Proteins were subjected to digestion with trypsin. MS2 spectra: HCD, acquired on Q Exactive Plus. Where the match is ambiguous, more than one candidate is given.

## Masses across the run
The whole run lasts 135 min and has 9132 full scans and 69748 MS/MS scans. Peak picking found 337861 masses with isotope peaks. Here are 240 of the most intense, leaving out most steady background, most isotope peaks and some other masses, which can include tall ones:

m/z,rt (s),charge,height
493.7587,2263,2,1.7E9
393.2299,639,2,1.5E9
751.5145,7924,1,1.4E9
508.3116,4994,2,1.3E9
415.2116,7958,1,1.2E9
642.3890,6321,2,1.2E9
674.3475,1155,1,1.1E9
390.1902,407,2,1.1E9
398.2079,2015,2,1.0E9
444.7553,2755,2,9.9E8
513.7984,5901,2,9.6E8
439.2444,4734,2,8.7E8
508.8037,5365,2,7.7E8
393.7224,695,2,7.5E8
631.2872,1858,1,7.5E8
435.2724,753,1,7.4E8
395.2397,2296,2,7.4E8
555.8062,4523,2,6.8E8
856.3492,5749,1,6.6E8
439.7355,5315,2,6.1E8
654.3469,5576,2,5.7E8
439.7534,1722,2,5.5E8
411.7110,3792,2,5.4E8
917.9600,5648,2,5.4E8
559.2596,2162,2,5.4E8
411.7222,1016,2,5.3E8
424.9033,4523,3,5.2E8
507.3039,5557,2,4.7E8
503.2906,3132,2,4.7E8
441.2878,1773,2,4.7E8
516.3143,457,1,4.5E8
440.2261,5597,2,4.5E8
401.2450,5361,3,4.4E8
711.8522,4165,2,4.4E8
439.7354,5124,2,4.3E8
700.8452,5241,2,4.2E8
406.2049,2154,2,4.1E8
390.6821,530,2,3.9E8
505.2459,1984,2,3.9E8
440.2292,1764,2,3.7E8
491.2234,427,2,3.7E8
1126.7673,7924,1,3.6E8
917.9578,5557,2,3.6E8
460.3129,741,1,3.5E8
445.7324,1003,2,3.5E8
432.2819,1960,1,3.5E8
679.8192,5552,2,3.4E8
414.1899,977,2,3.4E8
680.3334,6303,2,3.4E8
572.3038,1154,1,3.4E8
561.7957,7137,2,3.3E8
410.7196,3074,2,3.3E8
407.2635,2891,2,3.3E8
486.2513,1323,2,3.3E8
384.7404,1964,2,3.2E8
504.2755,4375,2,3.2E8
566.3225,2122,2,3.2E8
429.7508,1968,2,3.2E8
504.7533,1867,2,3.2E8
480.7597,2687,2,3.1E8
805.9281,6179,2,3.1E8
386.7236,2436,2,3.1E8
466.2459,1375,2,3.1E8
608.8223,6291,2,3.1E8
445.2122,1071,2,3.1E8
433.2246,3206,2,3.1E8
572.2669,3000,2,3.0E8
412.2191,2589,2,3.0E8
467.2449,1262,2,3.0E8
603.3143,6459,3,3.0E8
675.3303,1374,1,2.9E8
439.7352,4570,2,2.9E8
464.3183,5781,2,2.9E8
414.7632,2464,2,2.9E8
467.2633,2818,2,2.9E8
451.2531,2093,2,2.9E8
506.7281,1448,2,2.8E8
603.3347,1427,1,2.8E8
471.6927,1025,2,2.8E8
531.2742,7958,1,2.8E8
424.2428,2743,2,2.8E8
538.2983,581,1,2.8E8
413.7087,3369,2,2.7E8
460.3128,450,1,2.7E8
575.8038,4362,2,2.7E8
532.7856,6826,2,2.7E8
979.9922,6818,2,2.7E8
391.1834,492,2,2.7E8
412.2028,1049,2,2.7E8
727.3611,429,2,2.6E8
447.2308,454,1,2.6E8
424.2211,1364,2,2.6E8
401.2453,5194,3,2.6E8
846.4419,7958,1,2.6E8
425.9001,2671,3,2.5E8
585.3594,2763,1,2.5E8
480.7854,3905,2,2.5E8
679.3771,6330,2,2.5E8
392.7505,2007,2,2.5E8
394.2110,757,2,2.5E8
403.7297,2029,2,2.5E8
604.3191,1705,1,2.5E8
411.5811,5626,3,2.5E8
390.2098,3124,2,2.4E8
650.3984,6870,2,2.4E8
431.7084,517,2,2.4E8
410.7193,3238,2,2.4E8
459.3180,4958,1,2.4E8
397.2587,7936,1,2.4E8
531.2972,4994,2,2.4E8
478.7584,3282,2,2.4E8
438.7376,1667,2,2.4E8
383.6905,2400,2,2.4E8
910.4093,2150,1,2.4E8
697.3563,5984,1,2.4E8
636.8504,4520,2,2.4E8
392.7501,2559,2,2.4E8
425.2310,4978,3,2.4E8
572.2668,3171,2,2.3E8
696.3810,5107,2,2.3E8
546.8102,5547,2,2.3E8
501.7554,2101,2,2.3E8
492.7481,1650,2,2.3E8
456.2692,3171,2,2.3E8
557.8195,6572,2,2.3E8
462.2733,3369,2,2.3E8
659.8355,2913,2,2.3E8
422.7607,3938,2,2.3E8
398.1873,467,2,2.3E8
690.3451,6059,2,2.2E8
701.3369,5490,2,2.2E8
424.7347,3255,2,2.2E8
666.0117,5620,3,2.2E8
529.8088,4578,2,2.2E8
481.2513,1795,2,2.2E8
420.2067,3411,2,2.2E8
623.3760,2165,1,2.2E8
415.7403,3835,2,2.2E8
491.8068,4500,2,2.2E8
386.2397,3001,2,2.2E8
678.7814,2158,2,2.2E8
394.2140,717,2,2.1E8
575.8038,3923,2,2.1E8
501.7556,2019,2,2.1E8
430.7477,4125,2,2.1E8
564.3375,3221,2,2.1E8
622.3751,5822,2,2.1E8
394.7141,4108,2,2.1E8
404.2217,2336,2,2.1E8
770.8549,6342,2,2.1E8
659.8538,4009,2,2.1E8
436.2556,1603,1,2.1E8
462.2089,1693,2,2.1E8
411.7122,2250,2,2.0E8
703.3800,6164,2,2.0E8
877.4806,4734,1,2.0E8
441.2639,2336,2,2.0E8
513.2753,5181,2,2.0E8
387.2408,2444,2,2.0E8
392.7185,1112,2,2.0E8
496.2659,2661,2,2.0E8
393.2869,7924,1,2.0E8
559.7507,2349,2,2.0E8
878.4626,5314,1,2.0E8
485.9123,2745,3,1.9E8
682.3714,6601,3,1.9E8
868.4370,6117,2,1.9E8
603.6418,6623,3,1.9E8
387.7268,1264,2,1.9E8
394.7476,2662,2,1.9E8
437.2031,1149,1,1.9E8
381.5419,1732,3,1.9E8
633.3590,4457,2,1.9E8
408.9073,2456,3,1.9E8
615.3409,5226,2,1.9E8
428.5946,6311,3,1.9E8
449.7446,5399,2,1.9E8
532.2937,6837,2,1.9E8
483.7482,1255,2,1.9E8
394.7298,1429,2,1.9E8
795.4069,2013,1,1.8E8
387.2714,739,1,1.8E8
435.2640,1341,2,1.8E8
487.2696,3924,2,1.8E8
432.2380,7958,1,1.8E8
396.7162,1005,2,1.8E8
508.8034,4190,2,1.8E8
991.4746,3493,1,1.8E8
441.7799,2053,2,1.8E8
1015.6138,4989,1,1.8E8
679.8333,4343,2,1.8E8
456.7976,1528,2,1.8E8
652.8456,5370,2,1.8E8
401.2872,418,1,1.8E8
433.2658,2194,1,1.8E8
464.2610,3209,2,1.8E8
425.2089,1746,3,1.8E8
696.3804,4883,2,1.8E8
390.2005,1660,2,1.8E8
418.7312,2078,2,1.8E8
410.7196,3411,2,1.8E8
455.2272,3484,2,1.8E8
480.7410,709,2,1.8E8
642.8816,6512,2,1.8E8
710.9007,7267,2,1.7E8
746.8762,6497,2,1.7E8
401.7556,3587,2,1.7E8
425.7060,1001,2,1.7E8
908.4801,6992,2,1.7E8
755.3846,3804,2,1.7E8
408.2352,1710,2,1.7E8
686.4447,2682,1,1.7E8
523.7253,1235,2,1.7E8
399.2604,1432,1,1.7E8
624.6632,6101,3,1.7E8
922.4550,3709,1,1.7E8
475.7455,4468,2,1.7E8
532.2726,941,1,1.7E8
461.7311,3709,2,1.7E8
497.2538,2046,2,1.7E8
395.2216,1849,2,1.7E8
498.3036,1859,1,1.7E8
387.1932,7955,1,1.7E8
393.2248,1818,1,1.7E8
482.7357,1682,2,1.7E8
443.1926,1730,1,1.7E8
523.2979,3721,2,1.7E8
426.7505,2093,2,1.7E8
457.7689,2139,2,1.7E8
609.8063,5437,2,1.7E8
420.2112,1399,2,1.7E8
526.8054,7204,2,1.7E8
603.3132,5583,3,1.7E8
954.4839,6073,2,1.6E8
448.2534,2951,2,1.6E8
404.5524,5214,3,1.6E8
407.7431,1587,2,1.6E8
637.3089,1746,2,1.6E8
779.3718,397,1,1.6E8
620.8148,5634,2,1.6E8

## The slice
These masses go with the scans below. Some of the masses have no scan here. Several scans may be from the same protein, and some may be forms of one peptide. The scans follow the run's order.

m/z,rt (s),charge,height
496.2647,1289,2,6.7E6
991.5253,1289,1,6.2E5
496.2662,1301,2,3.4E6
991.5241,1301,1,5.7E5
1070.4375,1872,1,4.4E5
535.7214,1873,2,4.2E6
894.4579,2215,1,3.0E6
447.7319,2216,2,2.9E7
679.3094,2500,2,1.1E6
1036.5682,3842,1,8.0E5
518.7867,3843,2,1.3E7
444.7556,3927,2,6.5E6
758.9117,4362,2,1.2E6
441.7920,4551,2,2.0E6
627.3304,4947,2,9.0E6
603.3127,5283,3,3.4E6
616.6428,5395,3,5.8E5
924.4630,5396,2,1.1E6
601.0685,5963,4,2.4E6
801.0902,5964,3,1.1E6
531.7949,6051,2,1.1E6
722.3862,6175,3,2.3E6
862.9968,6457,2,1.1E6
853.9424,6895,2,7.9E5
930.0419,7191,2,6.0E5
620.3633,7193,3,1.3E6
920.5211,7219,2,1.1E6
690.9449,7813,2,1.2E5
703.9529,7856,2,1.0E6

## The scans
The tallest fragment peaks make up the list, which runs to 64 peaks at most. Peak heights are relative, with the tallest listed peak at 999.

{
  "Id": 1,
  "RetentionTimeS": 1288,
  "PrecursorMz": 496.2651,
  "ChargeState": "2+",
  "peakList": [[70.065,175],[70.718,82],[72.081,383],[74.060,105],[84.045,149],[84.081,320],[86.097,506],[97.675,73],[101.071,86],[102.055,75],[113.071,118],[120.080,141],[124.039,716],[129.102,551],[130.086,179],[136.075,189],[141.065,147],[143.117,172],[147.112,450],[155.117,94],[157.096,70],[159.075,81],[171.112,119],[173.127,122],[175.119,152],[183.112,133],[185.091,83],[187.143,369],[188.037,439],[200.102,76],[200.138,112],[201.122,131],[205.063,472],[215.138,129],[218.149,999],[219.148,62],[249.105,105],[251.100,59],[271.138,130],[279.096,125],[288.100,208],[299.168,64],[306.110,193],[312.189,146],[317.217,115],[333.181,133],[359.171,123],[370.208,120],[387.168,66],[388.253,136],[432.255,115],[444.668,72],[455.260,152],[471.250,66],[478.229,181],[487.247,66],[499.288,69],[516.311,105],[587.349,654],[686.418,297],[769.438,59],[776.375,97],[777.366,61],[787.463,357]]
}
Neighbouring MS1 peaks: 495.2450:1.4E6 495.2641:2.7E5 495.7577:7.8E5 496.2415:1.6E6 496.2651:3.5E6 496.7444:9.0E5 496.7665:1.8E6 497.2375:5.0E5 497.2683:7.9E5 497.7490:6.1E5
Putative IDs:
1) GM[+15.9949]TVAQAVAK, 99%
Labelled peaks: {"y1": 147.112, "y2": 218.149, "y3": 317.217, "y4": 388.253, "y5": 516.311, "y6": 587.349, "y7": 686.418, "y8": 787.463, "b2": 205.063, "b3": 306.110, "y1-H2O": 129.102, "y1-NH3": 130.086, "y2-H2O": 200.138, "y2-NH3": 201.122, "y5-NH3": 499.288, "b2-CH4SO": 141.065, "b3-H2O": 288.100, "b4-H2O": 387.168, "internal AQA": 271.138, "internal VAQ": 299.168, "internal VAQA": 370.208, "imm V": 72.081, "imm T": 74.060, "imm Q-NH3": 84.045, "imm K-NH3": 84.081, "imm Q": 101.071}

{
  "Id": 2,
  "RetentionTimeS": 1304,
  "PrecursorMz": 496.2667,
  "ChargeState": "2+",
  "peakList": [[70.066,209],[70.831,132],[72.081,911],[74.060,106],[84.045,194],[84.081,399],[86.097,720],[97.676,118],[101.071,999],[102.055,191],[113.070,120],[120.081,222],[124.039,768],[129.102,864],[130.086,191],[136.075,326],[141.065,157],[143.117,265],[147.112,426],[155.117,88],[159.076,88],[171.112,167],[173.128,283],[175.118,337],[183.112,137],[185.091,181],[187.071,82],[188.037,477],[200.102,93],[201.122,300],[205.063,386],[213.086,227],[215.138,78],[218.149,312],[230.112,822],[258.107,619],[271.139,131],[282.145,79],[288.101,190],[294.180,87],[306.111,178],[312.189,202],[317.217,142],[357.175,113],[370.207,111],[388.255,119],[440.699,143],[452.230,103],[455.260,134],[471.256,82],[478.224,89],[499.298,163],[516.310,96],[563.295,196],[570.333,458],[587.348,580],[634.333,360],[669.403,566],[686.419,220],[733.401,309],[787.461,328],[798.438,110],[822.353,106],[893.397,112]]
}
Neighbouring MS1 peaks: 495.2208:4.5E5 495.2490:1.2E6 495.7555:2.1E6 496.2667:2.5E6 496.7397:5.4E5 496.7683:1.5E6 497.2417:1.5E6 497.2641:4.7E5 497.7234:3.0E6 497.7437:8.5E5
Same precursor as scan 1 and at about the same time. Shared peaks include scan 1's y1, y2, y3, y4, y5, y6, y7 and y8.
Putative IDs:
1) GM[+15.9949]TVAQAVAK, 99%
Labelled peaks: {"y1": 147.112, "y2": 218.149, "y3": 317.217, "y4": 388.255, "y5": 516.310, "y6": 587.348, "y6++": 294.180, "y7": 686.419, "y8": 787.461, "b2": 205.063, "b3": 306.111, "y1-H2O": 129.102, "y1-NH3": 130.086, "y2-NH3": 201.122, "b2-CH4SO": 141.065, "b3-H2O": 288.101, "internal AQA": 271.139, "internal VAQA": 370.207, "imm V": 72.081, "imm T": 74.060, "imm Q-NH3": 84.045, "imm K-NH3": 84.081, "imm Q": 101.071}

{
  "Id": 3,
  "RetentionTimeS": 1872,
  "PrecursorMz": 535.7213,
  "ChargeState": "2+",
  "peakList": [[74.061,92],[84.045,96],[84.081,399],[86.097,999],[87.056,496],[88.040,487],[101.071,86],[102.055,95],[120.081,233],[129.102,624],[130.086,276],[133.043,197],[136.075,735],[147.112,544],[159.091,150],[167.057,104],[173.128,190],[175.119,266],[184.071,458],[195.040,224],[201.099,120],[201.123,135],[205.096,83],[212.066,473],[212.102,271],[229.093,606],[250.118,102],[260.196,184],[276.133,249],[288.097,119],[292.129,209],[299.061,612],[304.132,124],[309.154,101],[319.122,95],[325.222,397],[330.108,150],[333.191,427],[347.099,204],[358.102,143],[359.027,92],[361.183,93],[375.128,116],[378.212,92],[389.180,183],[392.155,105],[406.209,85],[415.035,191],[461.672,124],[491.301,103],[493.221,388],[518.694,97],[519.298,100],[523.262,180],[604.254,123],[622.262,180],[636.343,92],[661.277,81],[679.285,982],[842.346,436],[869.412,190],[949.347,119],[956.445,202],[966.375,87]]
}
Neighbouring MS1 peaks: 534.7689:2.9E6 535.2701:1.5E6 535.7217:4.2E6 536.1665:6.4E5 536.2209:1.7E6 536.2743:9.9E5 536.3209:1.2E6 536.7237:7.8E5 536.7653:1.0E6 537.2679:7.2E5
Putative IDs:
1) NNYGEC[+57.0215]WK, 99%
Labelled peaks: {"y1": 147.112, "y2": 333.191, "y3": 493.221, "y4": 622.262, "y5": 679.285, "y6": 842.346, "b2": 229.093, "b3": 392.155, "y1-H2O": 129.102, "y1-NH3": 130.086, "y4-H2O": 604.254, "y5-H2O": 661.277, "b2-NH3": 212.066, "b3-NH3": 375.128, "a1": 87.056, "a2": 201.099, "internal GEC[+57.0215]": 347.099, "imm E-H2O": 84.045, "imm K-NH3": 84.081, "imm E": 102.055, "imm C(cam)": 133.043, "imm Y": 136.075, "imm W": 159.091}

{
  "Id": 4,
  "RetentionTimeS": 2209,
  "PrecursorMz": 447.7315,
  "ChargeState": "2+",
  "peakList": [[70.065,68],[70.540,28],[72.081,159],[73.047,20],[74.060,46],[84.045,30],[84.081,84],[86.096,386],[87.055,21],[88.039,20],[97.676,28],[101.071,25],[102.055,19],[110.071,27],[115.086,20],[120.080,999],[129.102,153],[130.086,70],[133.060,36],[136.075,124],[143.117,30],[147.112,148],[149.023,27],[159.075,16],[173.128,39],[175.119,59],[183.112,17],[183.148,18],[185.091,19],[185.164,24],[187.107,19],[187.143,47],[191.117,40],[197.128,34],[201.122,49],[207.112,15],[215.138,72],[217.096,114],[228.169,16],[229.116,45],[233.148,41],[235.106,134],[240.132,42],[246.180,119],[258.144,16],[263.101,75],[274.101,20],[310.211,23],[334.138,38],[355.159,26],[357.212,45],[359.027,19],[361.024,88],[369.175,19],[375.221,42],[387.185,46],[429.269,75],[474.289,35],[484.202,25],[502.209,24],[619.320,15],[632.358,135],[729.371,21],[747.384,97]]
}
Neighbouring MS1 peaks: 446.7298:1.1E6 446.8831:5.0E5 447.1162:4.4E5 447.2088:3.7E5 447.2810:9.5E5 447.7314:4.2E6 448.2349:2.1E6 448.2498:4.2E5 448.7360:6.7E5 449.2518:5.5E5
Putative IDs:
1) FN[+0.9840]GTVEVK, 99%
Labelled peaks: {"y1": 147.112, "y2": 246.180, "y3": 375.221, "y4": 474.289, "y6": 632.358, "y7": 747.384, "b2": 263.101, "y1-H2O": 129.102, "y1-NH3": 130.086, "y2-H2O": 228.169, "y3-H2O": 357.212, "y7-H2O": 729.371, "a2": 235.106, "internal GT": 159.075, "internal TV-CO": 173.128, "internal TV-H2O": 183.112, "internal TV": 201.122, "internal VE": 229.116, "internal GTV-H2O": 240.132, "internal GTV": 258.144, "internal N[+0.9840]GT": 274.101, "internal GTVE": 387.185, "imm V": 72.081, "imm T": 74.060, "imm E-H2O": 84.045, "imm K-NH3": 84.081, "imm E": 102.055, "imm F": 120.080}

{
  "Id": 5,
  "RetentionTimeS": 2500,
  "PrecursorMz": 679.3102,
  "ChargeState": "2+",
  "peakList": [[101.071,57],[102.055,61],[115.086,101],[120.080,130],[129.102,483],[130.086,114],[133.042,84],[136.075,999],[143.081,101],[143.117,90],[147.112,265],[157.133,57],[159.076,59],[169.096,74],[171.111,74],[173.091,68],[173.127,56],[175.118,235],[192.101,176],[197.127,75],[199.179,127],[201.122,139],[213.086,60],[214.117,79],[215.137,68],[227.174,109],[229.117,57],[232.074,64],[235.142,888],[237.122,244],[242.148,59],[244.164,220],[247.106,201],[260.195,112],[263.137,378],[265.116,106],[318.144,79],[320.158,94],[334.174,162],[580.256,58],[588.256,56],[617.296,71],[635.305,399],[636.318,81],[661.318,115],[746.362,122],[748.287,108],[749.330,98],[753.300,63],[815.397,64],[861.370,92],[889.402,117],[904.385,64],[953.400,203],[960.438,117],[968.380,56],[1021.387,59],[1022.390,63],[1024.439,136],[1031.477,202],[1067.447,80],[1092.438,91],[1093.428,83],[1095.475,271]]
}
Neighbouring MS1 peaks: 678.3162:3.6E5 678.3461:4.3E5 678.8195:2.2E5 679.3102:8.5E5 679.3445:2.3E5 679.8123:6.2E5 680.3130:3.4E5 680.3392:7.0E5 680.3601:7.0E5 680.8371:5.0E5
Putative IDs:
1) YVAAGM[+15.9949]NPM[+31.9898]DLK, 85%
2) none of these, 15%
Labelled peaks: {"y1": 147.112, "y2": 260.195, "y5": 635.305, "y8": 953.400, "y9": 1024.439, "y10": 1095.475, "b2": 263.137, "b3": 334.174, "y1-H2O": 129.102, "y1-NH3": 130.086, "y5-H2O": 617.296, "y8-CH4SO": 889.402, "y9-CH4SO": 960.438, "y10-CH4SO": 1031.477, "a2": 235.142, "internal AA-CO": 115.086, "internal AA": 143.081, "internal VA-CO": 143.117, "internal VA": 171.111, "internal DL-CO": 201.122, "internal DL": 229.117, "internal VAA": 242.148, "imm Y": 136.075}

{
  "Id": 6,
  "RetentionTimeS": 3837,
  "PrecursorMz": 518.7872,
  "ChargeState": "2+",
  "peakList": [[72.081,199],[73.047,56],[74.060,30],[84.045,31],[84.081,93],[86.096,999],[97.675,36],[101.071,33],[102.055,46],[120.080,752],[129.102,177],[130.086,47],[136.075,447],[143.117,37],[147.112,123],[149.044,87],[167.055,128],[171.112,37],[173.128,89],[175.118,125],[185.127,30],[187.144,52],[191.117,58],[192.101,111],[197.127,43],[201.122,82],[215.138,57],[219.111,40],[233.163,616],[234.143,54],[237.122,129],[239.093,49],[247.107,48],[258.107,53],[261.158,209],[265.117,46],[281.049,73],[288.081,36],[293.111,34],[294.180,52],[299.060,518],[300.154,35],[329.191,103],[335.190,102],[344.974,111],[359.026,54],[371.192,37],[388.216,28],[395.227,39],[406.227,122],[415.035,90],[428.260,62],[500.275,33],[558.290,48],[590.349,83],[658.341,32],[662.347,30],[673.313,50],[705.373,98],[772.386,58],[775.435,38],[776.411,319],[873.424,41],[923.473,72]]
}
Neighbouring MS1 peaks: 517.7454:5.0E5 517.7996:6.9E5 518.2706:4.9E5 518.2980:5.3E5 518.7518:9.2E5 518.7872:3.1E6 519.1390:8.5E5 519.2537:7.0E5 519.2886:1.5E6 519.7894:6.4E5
Putative IDs:
1) LFADAIATSK, 99%
Labelled peaks: {"y1": 147.112, "y2": 234.143, "y3": 335.190, "y4": 406.227, "y6": 590.349, "y7": 705.373, "y8": 776.411, "y9": 923.473, "b2": 261.158, "y1-H2O": 129.102, "y1-NH3": 130.086, "y4-H2O": 388.216, "a2": 233.163, "internal AI": 185.127, "internal FA-CO": 191.117, "internal FA": 219.111, "internal ADA": 258.107, "internal DAI": 300.154, "internal ADAI": 371.192, "imm T": 74.060, "imm K-NH3": 84.081, "imm L/I": 86.096, "imm F": 120.080}

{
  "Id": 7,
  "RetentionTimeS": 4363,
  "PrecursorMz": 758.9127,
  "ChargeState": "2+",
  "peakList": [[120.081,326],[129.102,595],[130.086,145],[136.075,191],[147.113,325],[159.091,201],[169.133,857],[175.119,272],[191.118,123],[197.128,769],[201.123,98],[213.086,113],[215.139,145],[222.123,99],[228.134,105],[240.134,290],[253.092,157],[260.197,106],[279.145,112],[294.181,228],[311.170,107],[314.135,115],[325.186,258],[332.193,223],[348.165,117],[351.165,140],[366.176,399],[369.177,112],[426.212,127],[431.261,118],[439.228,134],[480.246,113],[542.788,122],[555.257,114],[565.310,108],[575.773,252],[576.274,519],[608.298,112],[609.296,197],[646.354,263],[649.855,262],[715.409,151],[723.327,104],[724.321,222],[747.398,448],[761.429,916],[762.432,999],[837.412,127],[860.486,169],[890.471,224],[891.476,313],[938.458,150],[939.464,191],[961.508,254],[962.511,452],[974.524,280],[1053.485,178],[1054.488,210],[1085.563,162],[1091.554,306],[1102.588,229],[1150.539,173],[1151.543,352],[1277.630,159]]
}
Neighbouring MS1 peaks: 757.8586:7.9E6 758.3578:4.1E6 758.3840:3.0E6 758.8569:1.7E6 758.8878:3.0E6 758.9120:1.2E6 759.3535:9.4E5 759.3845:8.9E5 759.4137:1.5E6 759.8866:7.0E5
Putative IDs:
1) FAPVQNLTGSAVGQK, 99%
Labelled peaks: {"y1": 147.113, "y3": 332.193, "y4": 431.261, "y7": 646.354, "y8": 747.398, "y9": 860.486, "y10": 974.524, "y11": 1102.588, "y13++": 649.855, "y1-H2O": 129.102, "y1-NH3": 130.086, "y11-NH3": 1085.563, "y11-H2O++": 542.788, "a2": 191.118, "internal AVG": 228.134, "internal PVQ": 325.186, "internal PVQN": 439.228, "imm F": 120.081}

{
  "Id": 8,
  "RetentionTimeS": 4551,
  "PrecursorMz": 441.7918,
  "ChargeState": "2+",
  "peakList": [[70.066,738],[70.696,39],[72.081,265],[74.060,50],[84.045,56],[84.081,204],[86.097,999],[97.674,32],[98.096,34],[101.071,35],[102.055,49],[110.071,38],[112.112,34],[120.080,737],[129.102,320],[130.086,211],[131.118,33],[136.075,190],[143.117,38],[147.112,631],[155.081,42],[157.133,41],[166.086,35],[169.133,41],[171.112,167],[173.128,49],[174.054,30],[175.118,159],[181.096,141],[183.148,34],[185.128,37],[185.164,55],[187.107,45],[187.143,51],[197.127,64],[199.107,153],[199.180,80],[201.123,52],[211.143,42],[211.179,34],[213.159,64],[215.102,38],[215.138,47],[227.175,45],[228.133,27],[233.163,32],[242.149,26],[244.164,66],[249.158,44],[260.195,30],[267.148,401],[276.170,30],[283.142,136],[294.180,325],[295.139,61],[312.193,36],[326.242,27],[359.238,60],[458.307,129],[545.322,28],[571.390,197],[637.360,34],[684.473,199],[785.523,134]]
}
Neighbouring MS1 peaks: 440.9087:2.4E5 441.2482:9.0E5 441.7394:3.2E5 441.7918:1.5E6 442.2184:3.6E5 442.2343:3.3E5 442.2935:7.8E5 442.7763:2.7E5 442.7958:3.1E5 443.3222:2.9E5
Putative IDs:
1) PTILVIAR, 99%
Labelled peaks: {"y1": 175.118, "y3": 359.238, "y4": 458.307, "y5": 571.390, "y6": 684.473, "y7": 785.523, "b2": 199.107, "b3": 312.193, "b2-H2O": 181.096, "b3-H2O": 294.180, "a2": 171.112, "internal IA-CO": 157.133, "internal IA": 185.128, "internal LV-CO": 185.164, "internal TI-CO": 187.143, "internal TI-H2O": 197.127, "internal IL-CO": 199.180, "internal LV": 213.159, "internal TI": 215.138, "internal IL": 227.175, "internal ILV": 326.242, "imm P": 70.066, "imm V": 72.081, "imm T": 74.060, "imm L/I": 86.097}

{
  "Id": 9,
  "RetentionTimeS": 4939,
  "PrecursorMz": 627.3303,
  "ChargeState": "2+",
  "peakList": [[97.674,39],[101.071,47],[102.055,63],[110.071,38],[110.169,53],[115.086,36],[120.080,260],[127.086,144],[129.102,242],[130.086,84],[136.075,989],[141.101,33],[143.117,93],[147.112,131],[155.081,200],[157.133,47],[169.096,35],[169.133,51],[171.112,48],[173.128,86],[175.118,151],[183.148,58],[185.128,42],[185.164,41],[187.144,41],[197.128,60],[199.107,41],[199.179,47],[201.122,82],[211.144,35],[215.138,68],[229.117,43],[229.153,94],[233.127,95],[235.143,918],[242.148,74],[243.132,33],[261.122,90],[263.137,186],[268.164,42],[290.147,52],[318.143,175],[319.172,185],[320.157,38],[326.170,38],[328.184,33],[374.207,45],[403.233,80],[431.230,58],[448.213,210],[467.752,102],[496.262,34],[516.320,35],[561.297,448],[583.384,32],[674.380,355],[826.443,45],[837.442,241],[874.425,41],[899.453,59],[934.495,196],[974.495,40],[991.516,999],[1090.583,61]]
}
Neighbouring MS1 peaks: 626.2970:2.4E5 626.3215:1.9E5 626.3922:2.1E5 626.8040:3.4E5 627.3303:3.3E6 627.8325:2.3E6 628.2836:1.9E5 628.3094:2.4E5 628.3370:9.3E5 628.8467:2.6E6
Putative IDs:
1) YVGPYLLEGSR, 99%
Labelled peaks: {"y1": 175.118, "y3": 319.172, "y4": 448.213, "y5": 561.297, "y6": 674.380, "y7": 837.442, "y8": 934.495, "y8++": 467.752, "y9": 991.516, "y9++": 496.262, "y10": 1090.583, "b2": 263.137, "b3": 320.157, "b9-H2O": 974.495, "a2": 235.143, "internal GP-CO": 127.086, "internal GP": 155.081, "internal LE-CO": 215.138, "internal PY-CO": 233.127, "internal LE": 243.132, "internal PY": 261.122, "internal GPY": 318.143, "internal PYL": 374.207, "internal GPYL": 431.230, "imm E": 102.055, "imm Y": 136.075}

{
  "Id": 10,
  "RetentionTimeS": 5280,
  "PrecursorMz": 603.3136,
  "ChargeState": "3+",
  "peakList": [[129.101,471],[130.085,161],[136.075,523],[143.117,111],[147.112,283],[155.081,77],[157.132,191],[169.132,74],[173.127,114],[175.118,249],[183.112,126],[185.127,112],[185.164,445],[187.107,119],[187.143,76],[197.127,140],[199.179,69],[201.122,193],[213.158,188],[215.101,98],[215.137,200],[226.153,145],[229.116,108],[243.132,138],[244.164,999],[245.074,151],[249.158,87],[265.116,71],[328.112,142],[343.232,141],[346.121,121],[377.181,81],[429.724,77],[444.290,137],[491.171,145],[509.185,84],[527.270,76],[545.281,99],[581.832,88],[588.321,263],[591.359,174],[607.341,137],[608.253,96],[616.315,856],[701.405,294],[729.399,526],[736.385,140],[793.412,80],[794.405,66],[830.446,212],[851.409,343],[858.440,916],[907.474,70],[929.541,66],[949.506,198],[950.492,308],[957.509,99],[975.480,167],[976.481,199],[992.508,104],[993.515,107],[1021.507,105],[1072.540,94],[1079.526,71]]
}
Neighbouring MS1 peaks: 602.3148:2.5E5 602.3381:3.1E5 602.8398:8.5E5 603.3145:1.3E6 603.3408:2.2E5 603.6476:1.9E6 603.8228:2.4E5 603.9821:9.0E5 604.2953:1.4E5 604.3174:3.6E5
Putative IDs: unassigned

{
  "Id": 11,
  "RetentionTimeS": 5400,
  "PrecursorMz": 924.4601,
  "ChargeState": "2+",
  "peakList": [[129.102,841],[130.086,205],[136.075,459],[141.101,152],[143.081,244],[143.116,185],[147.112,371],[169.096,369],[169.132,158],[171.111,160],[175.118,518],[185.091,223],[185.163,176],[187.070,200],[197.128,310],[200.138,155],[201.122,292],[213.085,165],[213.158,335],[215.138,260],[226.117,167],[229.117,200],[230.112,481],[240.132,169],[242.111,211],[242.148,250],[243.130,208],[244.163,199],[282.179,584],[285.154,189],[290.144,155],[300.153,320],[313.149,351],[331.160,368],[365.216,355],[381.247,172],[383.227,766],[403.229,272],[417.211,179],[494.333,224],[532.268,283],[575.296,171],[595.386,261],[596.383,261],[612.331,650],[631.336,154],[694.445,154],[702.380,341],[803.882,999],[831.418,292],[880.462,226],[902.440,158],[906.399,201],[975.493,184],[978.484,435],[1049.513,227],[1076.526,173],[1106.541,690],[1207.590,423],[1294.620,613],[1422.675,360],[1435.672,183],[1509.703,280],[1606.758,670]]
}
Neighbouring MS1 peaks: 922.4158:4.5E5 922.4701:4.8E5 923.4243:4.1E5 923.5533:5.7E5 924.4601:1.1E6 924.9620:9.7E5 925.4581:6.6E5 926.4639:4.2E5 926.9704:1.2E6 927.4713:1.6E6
Putative IDs:
1) AAVPSGASTGAFEAVELRD, 99%
Labelled peaks: {"y2": 290.144, "y3": 403.229, "y4": 532.268, "y5": 631.336, "y6": 702.380, "y7": 831.418, "y8": 978.484, "y9": 1049.513, "y10": 1106.541, "y11": 1207.590, "y12": 1294.620, "y14": 1422.675, "y15": 1509.703, "y16": 1606.758, "y16++": 803.882, "b2": 143.081, "b3": 242.148, "internal TGA": 230.112, "internal PSG": 242.111, "internal EAV": 300.153, "internal PSGA": 313.149}

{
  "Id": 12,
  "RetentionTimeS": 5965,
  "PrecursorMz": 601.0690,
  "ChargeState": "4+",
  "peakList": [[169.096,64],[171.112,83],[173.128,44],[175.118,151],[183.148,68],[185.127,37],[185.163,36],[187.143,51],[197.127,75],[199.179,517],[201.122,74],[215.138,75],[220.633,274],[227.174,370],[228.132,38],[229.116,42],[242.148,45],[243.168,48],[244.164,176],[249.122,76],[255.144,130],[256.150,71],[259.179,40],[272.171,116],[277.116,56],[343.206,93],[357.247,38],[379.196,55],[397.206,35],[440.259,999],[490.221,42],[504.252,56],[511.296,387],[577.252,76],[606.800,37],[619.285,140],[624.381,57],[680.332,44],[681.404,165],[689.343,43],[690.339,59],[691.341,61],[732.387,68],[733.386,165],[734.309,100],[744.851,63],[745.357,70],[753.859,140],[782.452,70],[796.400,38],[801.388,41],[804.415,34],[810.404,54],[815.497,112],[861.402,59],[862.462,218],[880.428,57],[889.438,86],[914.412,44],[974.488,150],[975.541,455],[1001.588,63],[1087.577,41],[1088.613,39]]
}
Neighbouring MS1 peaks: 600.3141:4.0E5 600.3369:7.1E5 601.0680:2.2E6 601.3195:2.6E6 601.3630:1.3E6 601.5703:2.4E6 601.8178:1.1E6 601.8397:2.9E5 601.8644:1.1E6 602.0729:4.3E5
Putative IDs:
1) EFARDN[+0.9840]KPLGTFELTGIAPAPR, 95%
Labelled peaks: {"y1": 175.118, "y2": 272.171, "y3": 343.206, "y4": 440.259, "y4++": 220.633, "y5": 511.296, "y5++": 256.150, "y6": 624.381, "y7": 681.404, "y8": 782.452, "b2": 277.116, "b4": 504.252, "b5": 619.285, "b6": 734.309, "b12++": 689.343, "b13++": 753.859, "b14++": 810.404, "b16++": 889.438, "y2-NH3": 255.144, "b11-H2O++": 606.800, "b12-H2O++": 680.332, "b13-H2O++": 744.851, "b13-NH3++": 745.357, "b14-H2O++": 801.388, "b16-H2O++": 880.428, "a2": 249.122, "internal AP": 169.096, "internal LG": 171.112, "internal IA": 185.127, "internal LT-CO": 187.143, "internal LT-H2O": 197.127, "internal LT": 215.138, "internal GIA": 242.148}

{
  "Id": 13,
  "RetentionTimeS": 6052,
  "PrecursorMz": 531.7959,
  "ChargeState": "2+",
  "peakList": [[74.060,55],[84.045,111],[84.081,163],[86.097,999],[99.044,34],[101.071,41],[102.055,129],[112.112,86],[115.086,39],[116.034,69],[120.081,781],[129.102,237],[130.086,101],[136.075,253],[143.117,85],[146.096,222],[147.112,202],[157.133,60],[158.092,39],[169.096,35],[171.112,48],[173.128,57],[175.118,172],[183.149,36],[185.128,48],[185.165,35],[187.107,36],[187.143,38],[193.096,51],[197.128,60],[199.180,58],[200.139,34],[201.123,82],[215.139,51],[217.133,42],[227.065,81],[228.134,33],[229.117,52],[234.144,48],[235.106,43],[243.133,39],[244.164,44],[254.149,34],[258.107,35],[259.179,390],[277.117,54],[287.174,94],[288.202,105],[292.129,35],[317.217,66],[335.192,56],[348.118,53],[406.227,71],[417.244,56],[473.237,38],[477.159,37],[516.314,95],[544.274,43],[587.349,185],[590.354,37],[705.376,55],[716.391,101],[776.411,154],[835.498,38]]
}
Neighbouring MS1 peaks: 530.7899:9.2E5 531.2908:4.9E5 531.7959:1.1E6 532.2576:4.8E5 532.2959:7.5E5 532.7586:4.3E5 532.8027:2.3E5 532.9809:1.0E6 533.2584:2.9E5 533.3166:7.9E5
Compared with scan 6, the neutral mass is about 26.02 Da heavier. The peaks in common include scan 6's y1, y2, y3, y4, y6, y7 and y8. Shifted by that mass: that scan's b2 to 287.174.
Putative IDs:
1) [+26.0157]-LFADAIATSK, 90%
Labelled peaks: {"y1": 147.112, "y2": 234.144, "y3": 335.192, "y4": 406.227, "y6": 590.354, "y7": 705.376, "y8": 776.411, "b2": 287.174, "b4": 473.237, "b5": 544.274, "y1-H2O": 129.102, "y1-NH3": 130.086, "a1": 112.112, "a2": 259.179, "internal AI-CO": 157.133, "internal AI": 185.128, "internal ADA": 258.107, "imm T": 74.060, "imm K-NH3": 84.081, "imm L/I": 86.097, "imm F": 120.081}

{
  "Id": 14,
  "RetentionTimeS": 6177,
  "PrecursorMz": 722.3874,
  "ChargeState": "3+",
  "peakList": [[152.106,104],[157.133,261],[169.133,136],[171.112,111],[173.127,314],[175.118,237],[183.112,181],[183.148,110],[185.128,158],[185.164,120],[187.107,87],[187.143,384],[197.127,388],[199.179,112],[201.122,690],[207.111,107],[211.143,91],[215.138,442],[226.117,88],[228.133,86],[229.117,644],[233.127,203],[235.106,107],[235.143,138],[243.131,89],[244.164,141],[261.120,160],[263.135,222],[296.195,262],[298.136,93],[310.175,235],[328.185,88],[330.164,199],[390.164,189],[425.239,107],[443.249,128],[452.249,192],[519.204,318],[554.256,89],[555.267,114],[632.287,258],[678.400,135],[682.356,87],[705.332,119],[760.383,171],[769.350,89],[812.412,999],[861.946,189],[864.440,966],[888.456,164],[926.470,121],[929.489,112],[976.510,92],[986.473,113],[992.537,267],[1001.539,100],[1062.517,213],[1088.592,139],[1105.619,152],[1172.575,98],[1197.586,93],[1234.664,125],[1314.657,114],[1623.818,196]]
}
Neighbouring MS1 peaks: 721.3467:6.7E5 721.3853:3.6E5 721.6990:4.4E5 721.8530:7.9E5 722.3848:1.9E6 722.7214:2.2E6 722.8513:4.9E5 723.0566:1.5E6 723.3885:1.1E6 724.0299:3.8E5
Putative IDs:
1) LTVEVPYEELKPSLDAAYK, 99%
Labelled peaks: {"y2": 310.175, "y4": 452.249, "y8": 864.440, "y9": 992.537, "y10": 1105.619, "y11": 1234.664, "y12++": 682.356, "y14": 1623.818, "y14++": 812.412, "y15++": 861.946, "y16++": 926.470, "b2": 215.138, "b4": 443.249, "y10-NH3": 1088.592, "b2-H2O": 197.127, "b3-H2O": 296.195, "b4-H2O": 425.239, "a2": 187.143, "internal TV-CO": 173.127, "internal TV-H2O": 183.112, "internal TV": 201.122, "internal AY-CO": 207.111, "internal VE": 229.117, "internal PY-CO": 233.127, "internal AY": 235.106, "internal EL": 243.131, "internal PY": 261.120, "internal VEV": 328.185, "internal TVE": 330.164, "internal PYE": 390.164, "internal PYEE": 519.204, "internal PYEEL": 632.287, "internal PYEELK": 760.383}

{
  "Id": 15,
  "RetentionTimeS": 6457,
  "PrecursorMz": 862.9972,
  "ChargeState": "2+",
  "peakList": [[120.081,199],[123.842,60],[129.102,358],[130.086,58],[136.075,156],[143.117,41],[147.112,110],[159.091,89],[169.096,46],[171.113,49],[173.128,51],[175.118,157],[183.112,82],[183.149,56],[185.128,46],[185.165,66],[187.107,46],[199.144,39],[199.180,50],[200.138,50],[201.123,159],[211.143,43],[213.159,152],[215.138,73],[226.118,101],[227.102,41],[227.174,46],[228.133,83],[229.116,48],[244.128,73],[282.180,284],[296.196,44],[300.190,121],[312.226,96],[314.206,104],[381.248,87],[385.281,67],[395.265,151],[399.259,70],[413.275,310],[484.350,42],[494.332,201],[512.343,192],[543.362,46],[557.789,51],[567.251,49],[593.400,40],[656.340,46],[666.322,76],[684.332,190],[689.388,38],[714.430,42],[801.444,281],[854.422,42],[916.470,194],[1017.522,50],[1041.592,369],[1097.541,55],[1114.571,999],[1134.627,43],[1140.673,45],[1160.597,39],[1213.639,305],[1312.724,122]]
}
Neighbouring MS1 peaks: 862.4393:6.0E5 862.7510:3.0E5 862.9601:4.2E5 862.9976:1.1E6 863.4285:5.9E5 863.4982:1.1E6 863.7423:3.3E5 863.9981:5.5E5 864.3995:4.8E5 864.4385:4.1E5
Putative IDs:
1) VTVLVVPTN[+0.9840]EELAIAR, 99%
Labelled peaks: {"y1": 175.118, "y5": 543.362, "y7": 801.444, "y8": 916.470, "y9": 1017.522, "y10": 1114.571, "y10++": 557.789, "y11": 1213.639, "b2": 201.123, "b3": 300.190, "b4": 413.275, "b5": 512.343, "y10-NH3": 1097.541, "b2-H2O": 183.112, "b3-H2O": 282.180, "b4-H2O": 395.265, "b5-H2O": 494.332, "b6-H2O": 593.400, "a2": 173.128, "a4": 385.281, "a5": 484.350, "internal LA": 185.128, "internal VL-CO": 185.165, "internal VV": 199.144, "internal VL": 213.159, "internal VVP": 296.196, "internal VLV": 312.226, "internal TVL": 314.206}

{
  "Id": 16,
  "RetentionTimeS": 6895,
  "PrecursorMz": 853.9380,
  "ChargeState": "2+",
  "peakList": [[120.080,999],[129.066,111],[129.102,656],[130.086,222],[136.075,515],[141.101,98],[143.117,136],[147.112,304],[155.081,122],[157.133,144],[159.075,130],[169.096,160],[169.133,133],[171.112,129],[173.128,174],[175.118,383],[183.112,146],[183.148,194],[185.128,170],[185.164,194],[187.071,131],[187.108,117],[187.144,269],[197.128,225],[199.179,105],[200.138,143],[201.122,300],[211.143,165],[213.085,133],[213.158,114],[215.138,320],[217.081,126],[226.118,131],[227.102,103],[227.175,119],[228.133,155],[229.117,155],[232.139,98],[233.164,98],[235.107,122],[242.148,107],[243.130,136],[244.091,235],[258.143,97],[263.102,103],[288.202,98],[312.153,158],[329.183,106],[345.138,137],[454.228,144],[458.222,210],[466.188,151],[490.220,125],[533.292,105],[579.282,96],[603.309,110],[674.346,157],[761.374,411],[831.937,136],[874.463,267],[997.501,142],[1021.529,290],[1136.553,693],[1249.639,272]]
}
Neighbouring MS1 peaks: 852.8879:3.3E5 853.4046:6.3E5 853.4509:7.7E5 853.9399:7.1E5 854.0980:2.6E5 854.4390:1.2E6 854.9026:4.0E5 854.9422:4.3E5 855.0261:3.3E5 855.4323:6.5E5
Putative IDs:
1) LTDQIDFLSAIEEGR, 90%
Labelled peaks: {"y1": 175.118, "y2": 232.139, "y4": 490.220, "y5": 603.309, "y6": 674.346, "y7": 761.374, "y8": 874.463, "y9": 1021.529, "y10": 1136.553, "y11": 1249.639, "b2": 215.138, "b4": 458.222, "b2-H2O": 197.128, "b3-H2O": 312.153, "a2": 187.144, "internal TDQ": 345.138, "imm F": 120.080}

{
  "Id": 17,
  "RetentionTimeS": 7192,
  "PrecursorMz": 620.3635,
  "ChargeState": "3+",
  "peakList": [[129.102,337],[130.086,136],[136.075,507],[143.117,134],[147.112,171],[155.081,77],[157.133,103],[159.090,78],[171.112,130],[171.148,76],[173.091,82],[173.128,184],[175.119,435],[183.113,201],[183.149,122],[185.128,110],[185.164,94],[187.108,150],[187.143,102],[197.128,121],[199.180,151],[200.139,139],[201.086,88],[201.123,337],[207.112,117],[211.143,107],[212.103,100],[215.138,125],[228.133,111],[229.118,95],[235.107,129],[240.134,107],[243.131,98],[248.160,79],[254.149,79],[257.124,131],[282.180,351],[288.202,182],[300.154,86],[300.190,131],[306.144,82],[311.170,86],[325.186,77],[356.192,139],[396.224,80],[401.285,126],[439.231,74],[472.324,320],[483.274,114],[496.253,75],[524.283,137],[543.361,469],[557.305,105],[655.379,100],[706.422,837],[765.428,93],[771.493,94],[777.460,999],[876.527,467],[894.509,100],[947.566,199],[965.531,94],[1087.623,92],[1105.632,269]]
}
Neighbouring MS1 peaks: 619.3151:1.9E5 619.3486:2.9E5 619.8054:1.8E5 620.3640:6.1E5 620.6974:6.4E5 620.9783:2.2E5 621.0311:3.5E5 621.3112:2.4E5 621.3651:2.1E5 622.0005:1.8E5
Putative IDs:
1) ISVVGAGAVGTAVAYAALIR, 99%
Labelled peaks: {"y1": 175.119, "y2": 288.202, "y3": 401.285, "y4": 472.324, "y5": 543.361, "y6": 706.422, "y7": 777.460, "y8": 876.527, "y9": 947.566, "y11": 1105.632, "b2": 201.123, "b3": 300.190, "b8": 655.379, "y11-H2O": 1087.623, "b2-H2O": 183.113, "b3-H2O": 282.180, "b11-H2O": 894.509, "b12-H2O": 965.531, "a2": 173.128, "internal AV-CO": 143.117, "internal TA-H2O": 155.081, "internal AL-CO": 157.133, "internal AV": 171.112, "internal TA": 173.091, "internal AL": 185.128, "internal SV": 187.108, "internal AY-CO": 207.112, "internal VGA": 228.133, "internal AY": 235.107, "internal GAGA": 257.124, "internal AYA": 306.144, "imm Y": 136.075}

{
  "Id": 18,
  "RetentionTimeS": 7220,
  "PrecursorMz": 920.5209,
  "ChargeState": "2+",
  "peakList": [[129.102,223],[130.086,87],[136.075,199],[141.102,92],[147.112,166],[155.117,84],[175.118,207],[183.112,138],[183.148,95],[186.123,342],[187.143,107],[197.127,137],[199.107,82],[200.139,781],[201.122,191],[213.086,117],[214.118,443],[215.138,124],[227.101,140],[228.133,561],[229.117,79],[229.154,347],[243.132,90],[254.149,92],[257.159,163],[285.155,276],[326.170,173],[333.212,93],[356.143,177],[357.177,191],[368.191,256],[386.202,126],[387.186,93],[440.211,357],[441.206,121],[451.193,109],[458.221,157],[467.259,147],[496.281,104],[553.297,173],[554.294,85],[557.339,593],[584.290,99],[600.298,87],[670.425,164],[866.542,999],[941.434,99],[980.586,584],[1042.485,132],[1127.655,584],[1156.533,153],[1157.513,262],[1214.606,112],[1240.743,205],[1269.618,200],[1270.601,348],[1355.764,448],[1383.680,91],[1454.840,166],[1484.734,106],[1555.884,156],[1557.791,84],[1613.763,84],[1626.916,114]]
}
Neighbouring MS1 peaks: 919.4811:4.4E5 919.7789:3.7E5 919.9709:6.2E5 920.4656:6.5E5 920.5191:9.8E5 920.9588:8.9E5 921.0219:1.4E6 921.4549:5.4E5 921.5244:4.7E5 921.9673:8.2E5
Putative IDs: none found

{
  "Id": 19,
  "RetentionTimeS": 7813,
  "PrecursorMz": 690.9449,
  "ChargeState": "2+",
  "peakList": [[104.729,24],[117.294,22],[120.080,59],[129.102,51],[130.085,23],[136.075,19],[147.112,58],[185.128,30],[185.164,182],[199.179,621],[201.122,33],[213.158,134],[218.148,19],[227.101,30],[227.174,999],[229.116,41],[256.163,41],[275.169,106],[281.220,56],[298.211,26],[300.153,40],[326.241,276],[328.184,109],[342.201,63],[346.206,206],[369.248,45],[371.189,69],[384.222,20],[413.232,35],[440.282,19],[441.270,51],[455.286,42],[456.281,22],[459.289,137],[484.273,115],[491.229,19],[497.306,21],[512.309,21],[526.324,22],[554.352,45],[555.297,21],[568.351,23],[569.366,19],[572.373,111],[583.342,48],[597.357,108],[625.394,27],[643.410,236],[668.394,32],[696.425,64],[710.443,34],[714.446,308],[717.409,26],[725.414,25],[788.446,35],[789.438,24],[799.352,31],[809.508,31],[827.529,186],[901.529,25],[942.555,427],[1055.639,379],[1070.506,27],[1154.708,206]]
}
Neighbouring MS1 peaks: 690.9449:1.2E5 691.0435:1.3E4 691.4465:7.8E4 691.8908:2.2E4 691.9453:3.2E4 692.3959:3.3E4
Putative IDs:
1) LLVLDLAALIAGAK, 99%
Labelled peaks: {"y1": 147.112, "y2": 218.148, "y3": 275.169, "y4": 346.206, "y5": 459.289, "y6": 572.373, "y7": 643.410, "y8": 714.446, "y9": 827.529, "y10": 942.555, "y11": 1055.639, "y12": 1154.708, "b2": 227.174, "b3": 326.241, "b5": 554.352, "b8": 809.508, "y1-H2O": 129.102, "y1-NH3": 130.085, "y2-NH3": 201.122, "y13-H2O++": 625.394, "a2": 199.179, "internal LA": 185.128, "internal LV-CO": 185.164, "internal LV": 213.158, "internal LD": 229.116, "internal LAA": 256.163, "internal ALI": 298.211, "internal DLA": 300.153, "internal VLD": 328.184, "internal LDL": 342.201, "internal LAAL": 369.248, "internal DLAA": 371.189, "internal LVLD": 441.270}

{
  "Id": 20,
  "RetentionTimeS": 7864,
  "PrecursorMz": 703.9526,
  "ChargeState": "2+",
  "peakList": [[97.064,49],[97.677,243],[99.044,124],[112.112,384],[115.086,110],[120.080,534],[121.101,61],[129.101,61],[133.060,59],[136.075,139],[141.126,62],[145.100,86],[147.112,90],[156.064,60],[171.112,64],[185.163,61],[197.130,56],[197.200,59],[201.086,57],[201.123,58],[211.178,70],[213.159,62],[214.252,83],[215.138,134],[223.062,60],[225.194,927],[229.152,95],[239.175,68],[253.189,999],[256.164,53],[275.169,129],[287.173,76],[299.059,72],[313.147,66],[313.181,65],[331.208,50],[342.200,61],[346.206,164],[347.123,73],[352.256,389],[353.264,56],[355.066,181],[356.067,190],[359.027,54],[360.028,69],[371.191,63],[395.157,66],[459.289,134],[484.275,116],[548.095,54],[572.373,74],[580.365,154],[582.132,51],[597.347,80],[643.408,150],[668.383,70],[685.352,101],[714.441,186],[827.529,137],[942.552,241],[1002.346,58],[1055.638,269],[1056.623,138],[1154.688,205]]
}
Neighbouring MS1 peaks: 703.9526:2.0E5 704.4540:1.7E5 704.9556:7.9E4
Compared with scan 19, the neutral mass is about 26.02 Da heavier. Recurring here: that scan's y4, y5, y6, y7, y8, y9, y10 and y11. Moved by the same mass: scan 19's b2 to 253.189, b3 to 352.256, b5 to 580.365.
Putative IDs:
1) [+26.0157]-LLVLDLAALIAGAK, 85%
2) none of these, 15%
Labelled peaks: {"y1": 147.112, "y3": 275.169, "y4": 346.206, "y5": 459.289, "y6": 572.373, "y7": 643.408, "y8": 714.441, "y9": 827.529, "y10": 942.552, "y11": 1055.638, "b2": 253.189, "b3": 352.256, "b5": 580.365, "y1-H2O": 129.101, "y2-NH3": 201.123, "a1": 112.112, "a2": 225.194, "internal LV-CO": 185.163, "internal LV": 213.159, "internal LAA": 256.164, "internal LDL": 342.200, "internal DLAA": 371.191}

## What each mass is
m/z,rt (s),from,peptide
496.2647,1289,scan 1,GM[+15.9949]TVAQAVAK
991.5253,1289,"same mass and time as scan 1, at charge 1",GM[+15.9949]TVAQAVAK
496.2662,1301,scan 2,GM[+15.9949]TVAQAVAK
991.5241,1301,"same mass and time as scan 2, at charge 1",GM[+15.9949]TVAQAVAK
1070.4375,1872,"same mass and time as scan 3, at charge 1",NNYGEC[+57.0215]WK
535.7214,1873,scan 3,NNYGEC[+57.0215]WK
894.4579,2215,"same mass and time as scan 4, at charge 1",FN[+0.9840]GTVEVK
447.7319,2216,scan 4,FN[+0.9840]GTVEVK
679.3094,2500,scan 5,YVAAGM[+15.9949]NPM[+31.9898]DLK
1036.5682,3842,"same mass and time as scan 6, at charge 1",LFADAIATSK
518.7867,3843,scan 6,LFADAIATSK
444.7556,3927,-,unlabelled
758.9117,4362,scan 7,FAPVQNLTGSAVGQK
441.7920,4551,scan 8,PTILVIAR
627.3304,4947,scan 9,YVGPYLLEGSR
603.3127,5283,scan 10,unlabelled
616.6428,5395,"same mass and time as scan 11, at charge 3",AAVPSGASTGAFEAVELRD
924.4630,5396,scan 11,AAVPSGASTGAFEAVELRD
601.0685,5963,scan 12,EFARDN[+0.9840]KPLGTFELTGIAPAPR
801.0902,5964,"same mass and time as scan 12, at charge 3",EFARDN[+0.9840]KPLGTFELTGIAPAPR
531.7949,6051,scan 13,[+26.0157]-LFADAIATSK
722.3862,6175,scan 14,LTVEVPYEELKPSLDAAYK
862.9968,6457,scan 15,VTVLVVPTN[+0.9840]EELAIAR
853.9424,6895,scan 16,LTDQIDFLSAIEEGR
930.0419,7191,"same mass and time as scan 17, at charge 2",ISVVGAGAVGTAVAYAALIR
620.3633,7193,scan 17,ISVVGAGAVGTAVAYAALIR
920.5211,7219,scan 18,unlabelled
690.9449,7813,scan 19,LLVLDLAALIAGAK
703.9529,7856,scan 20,[+26.0157]-LLVLDLAALIAGAK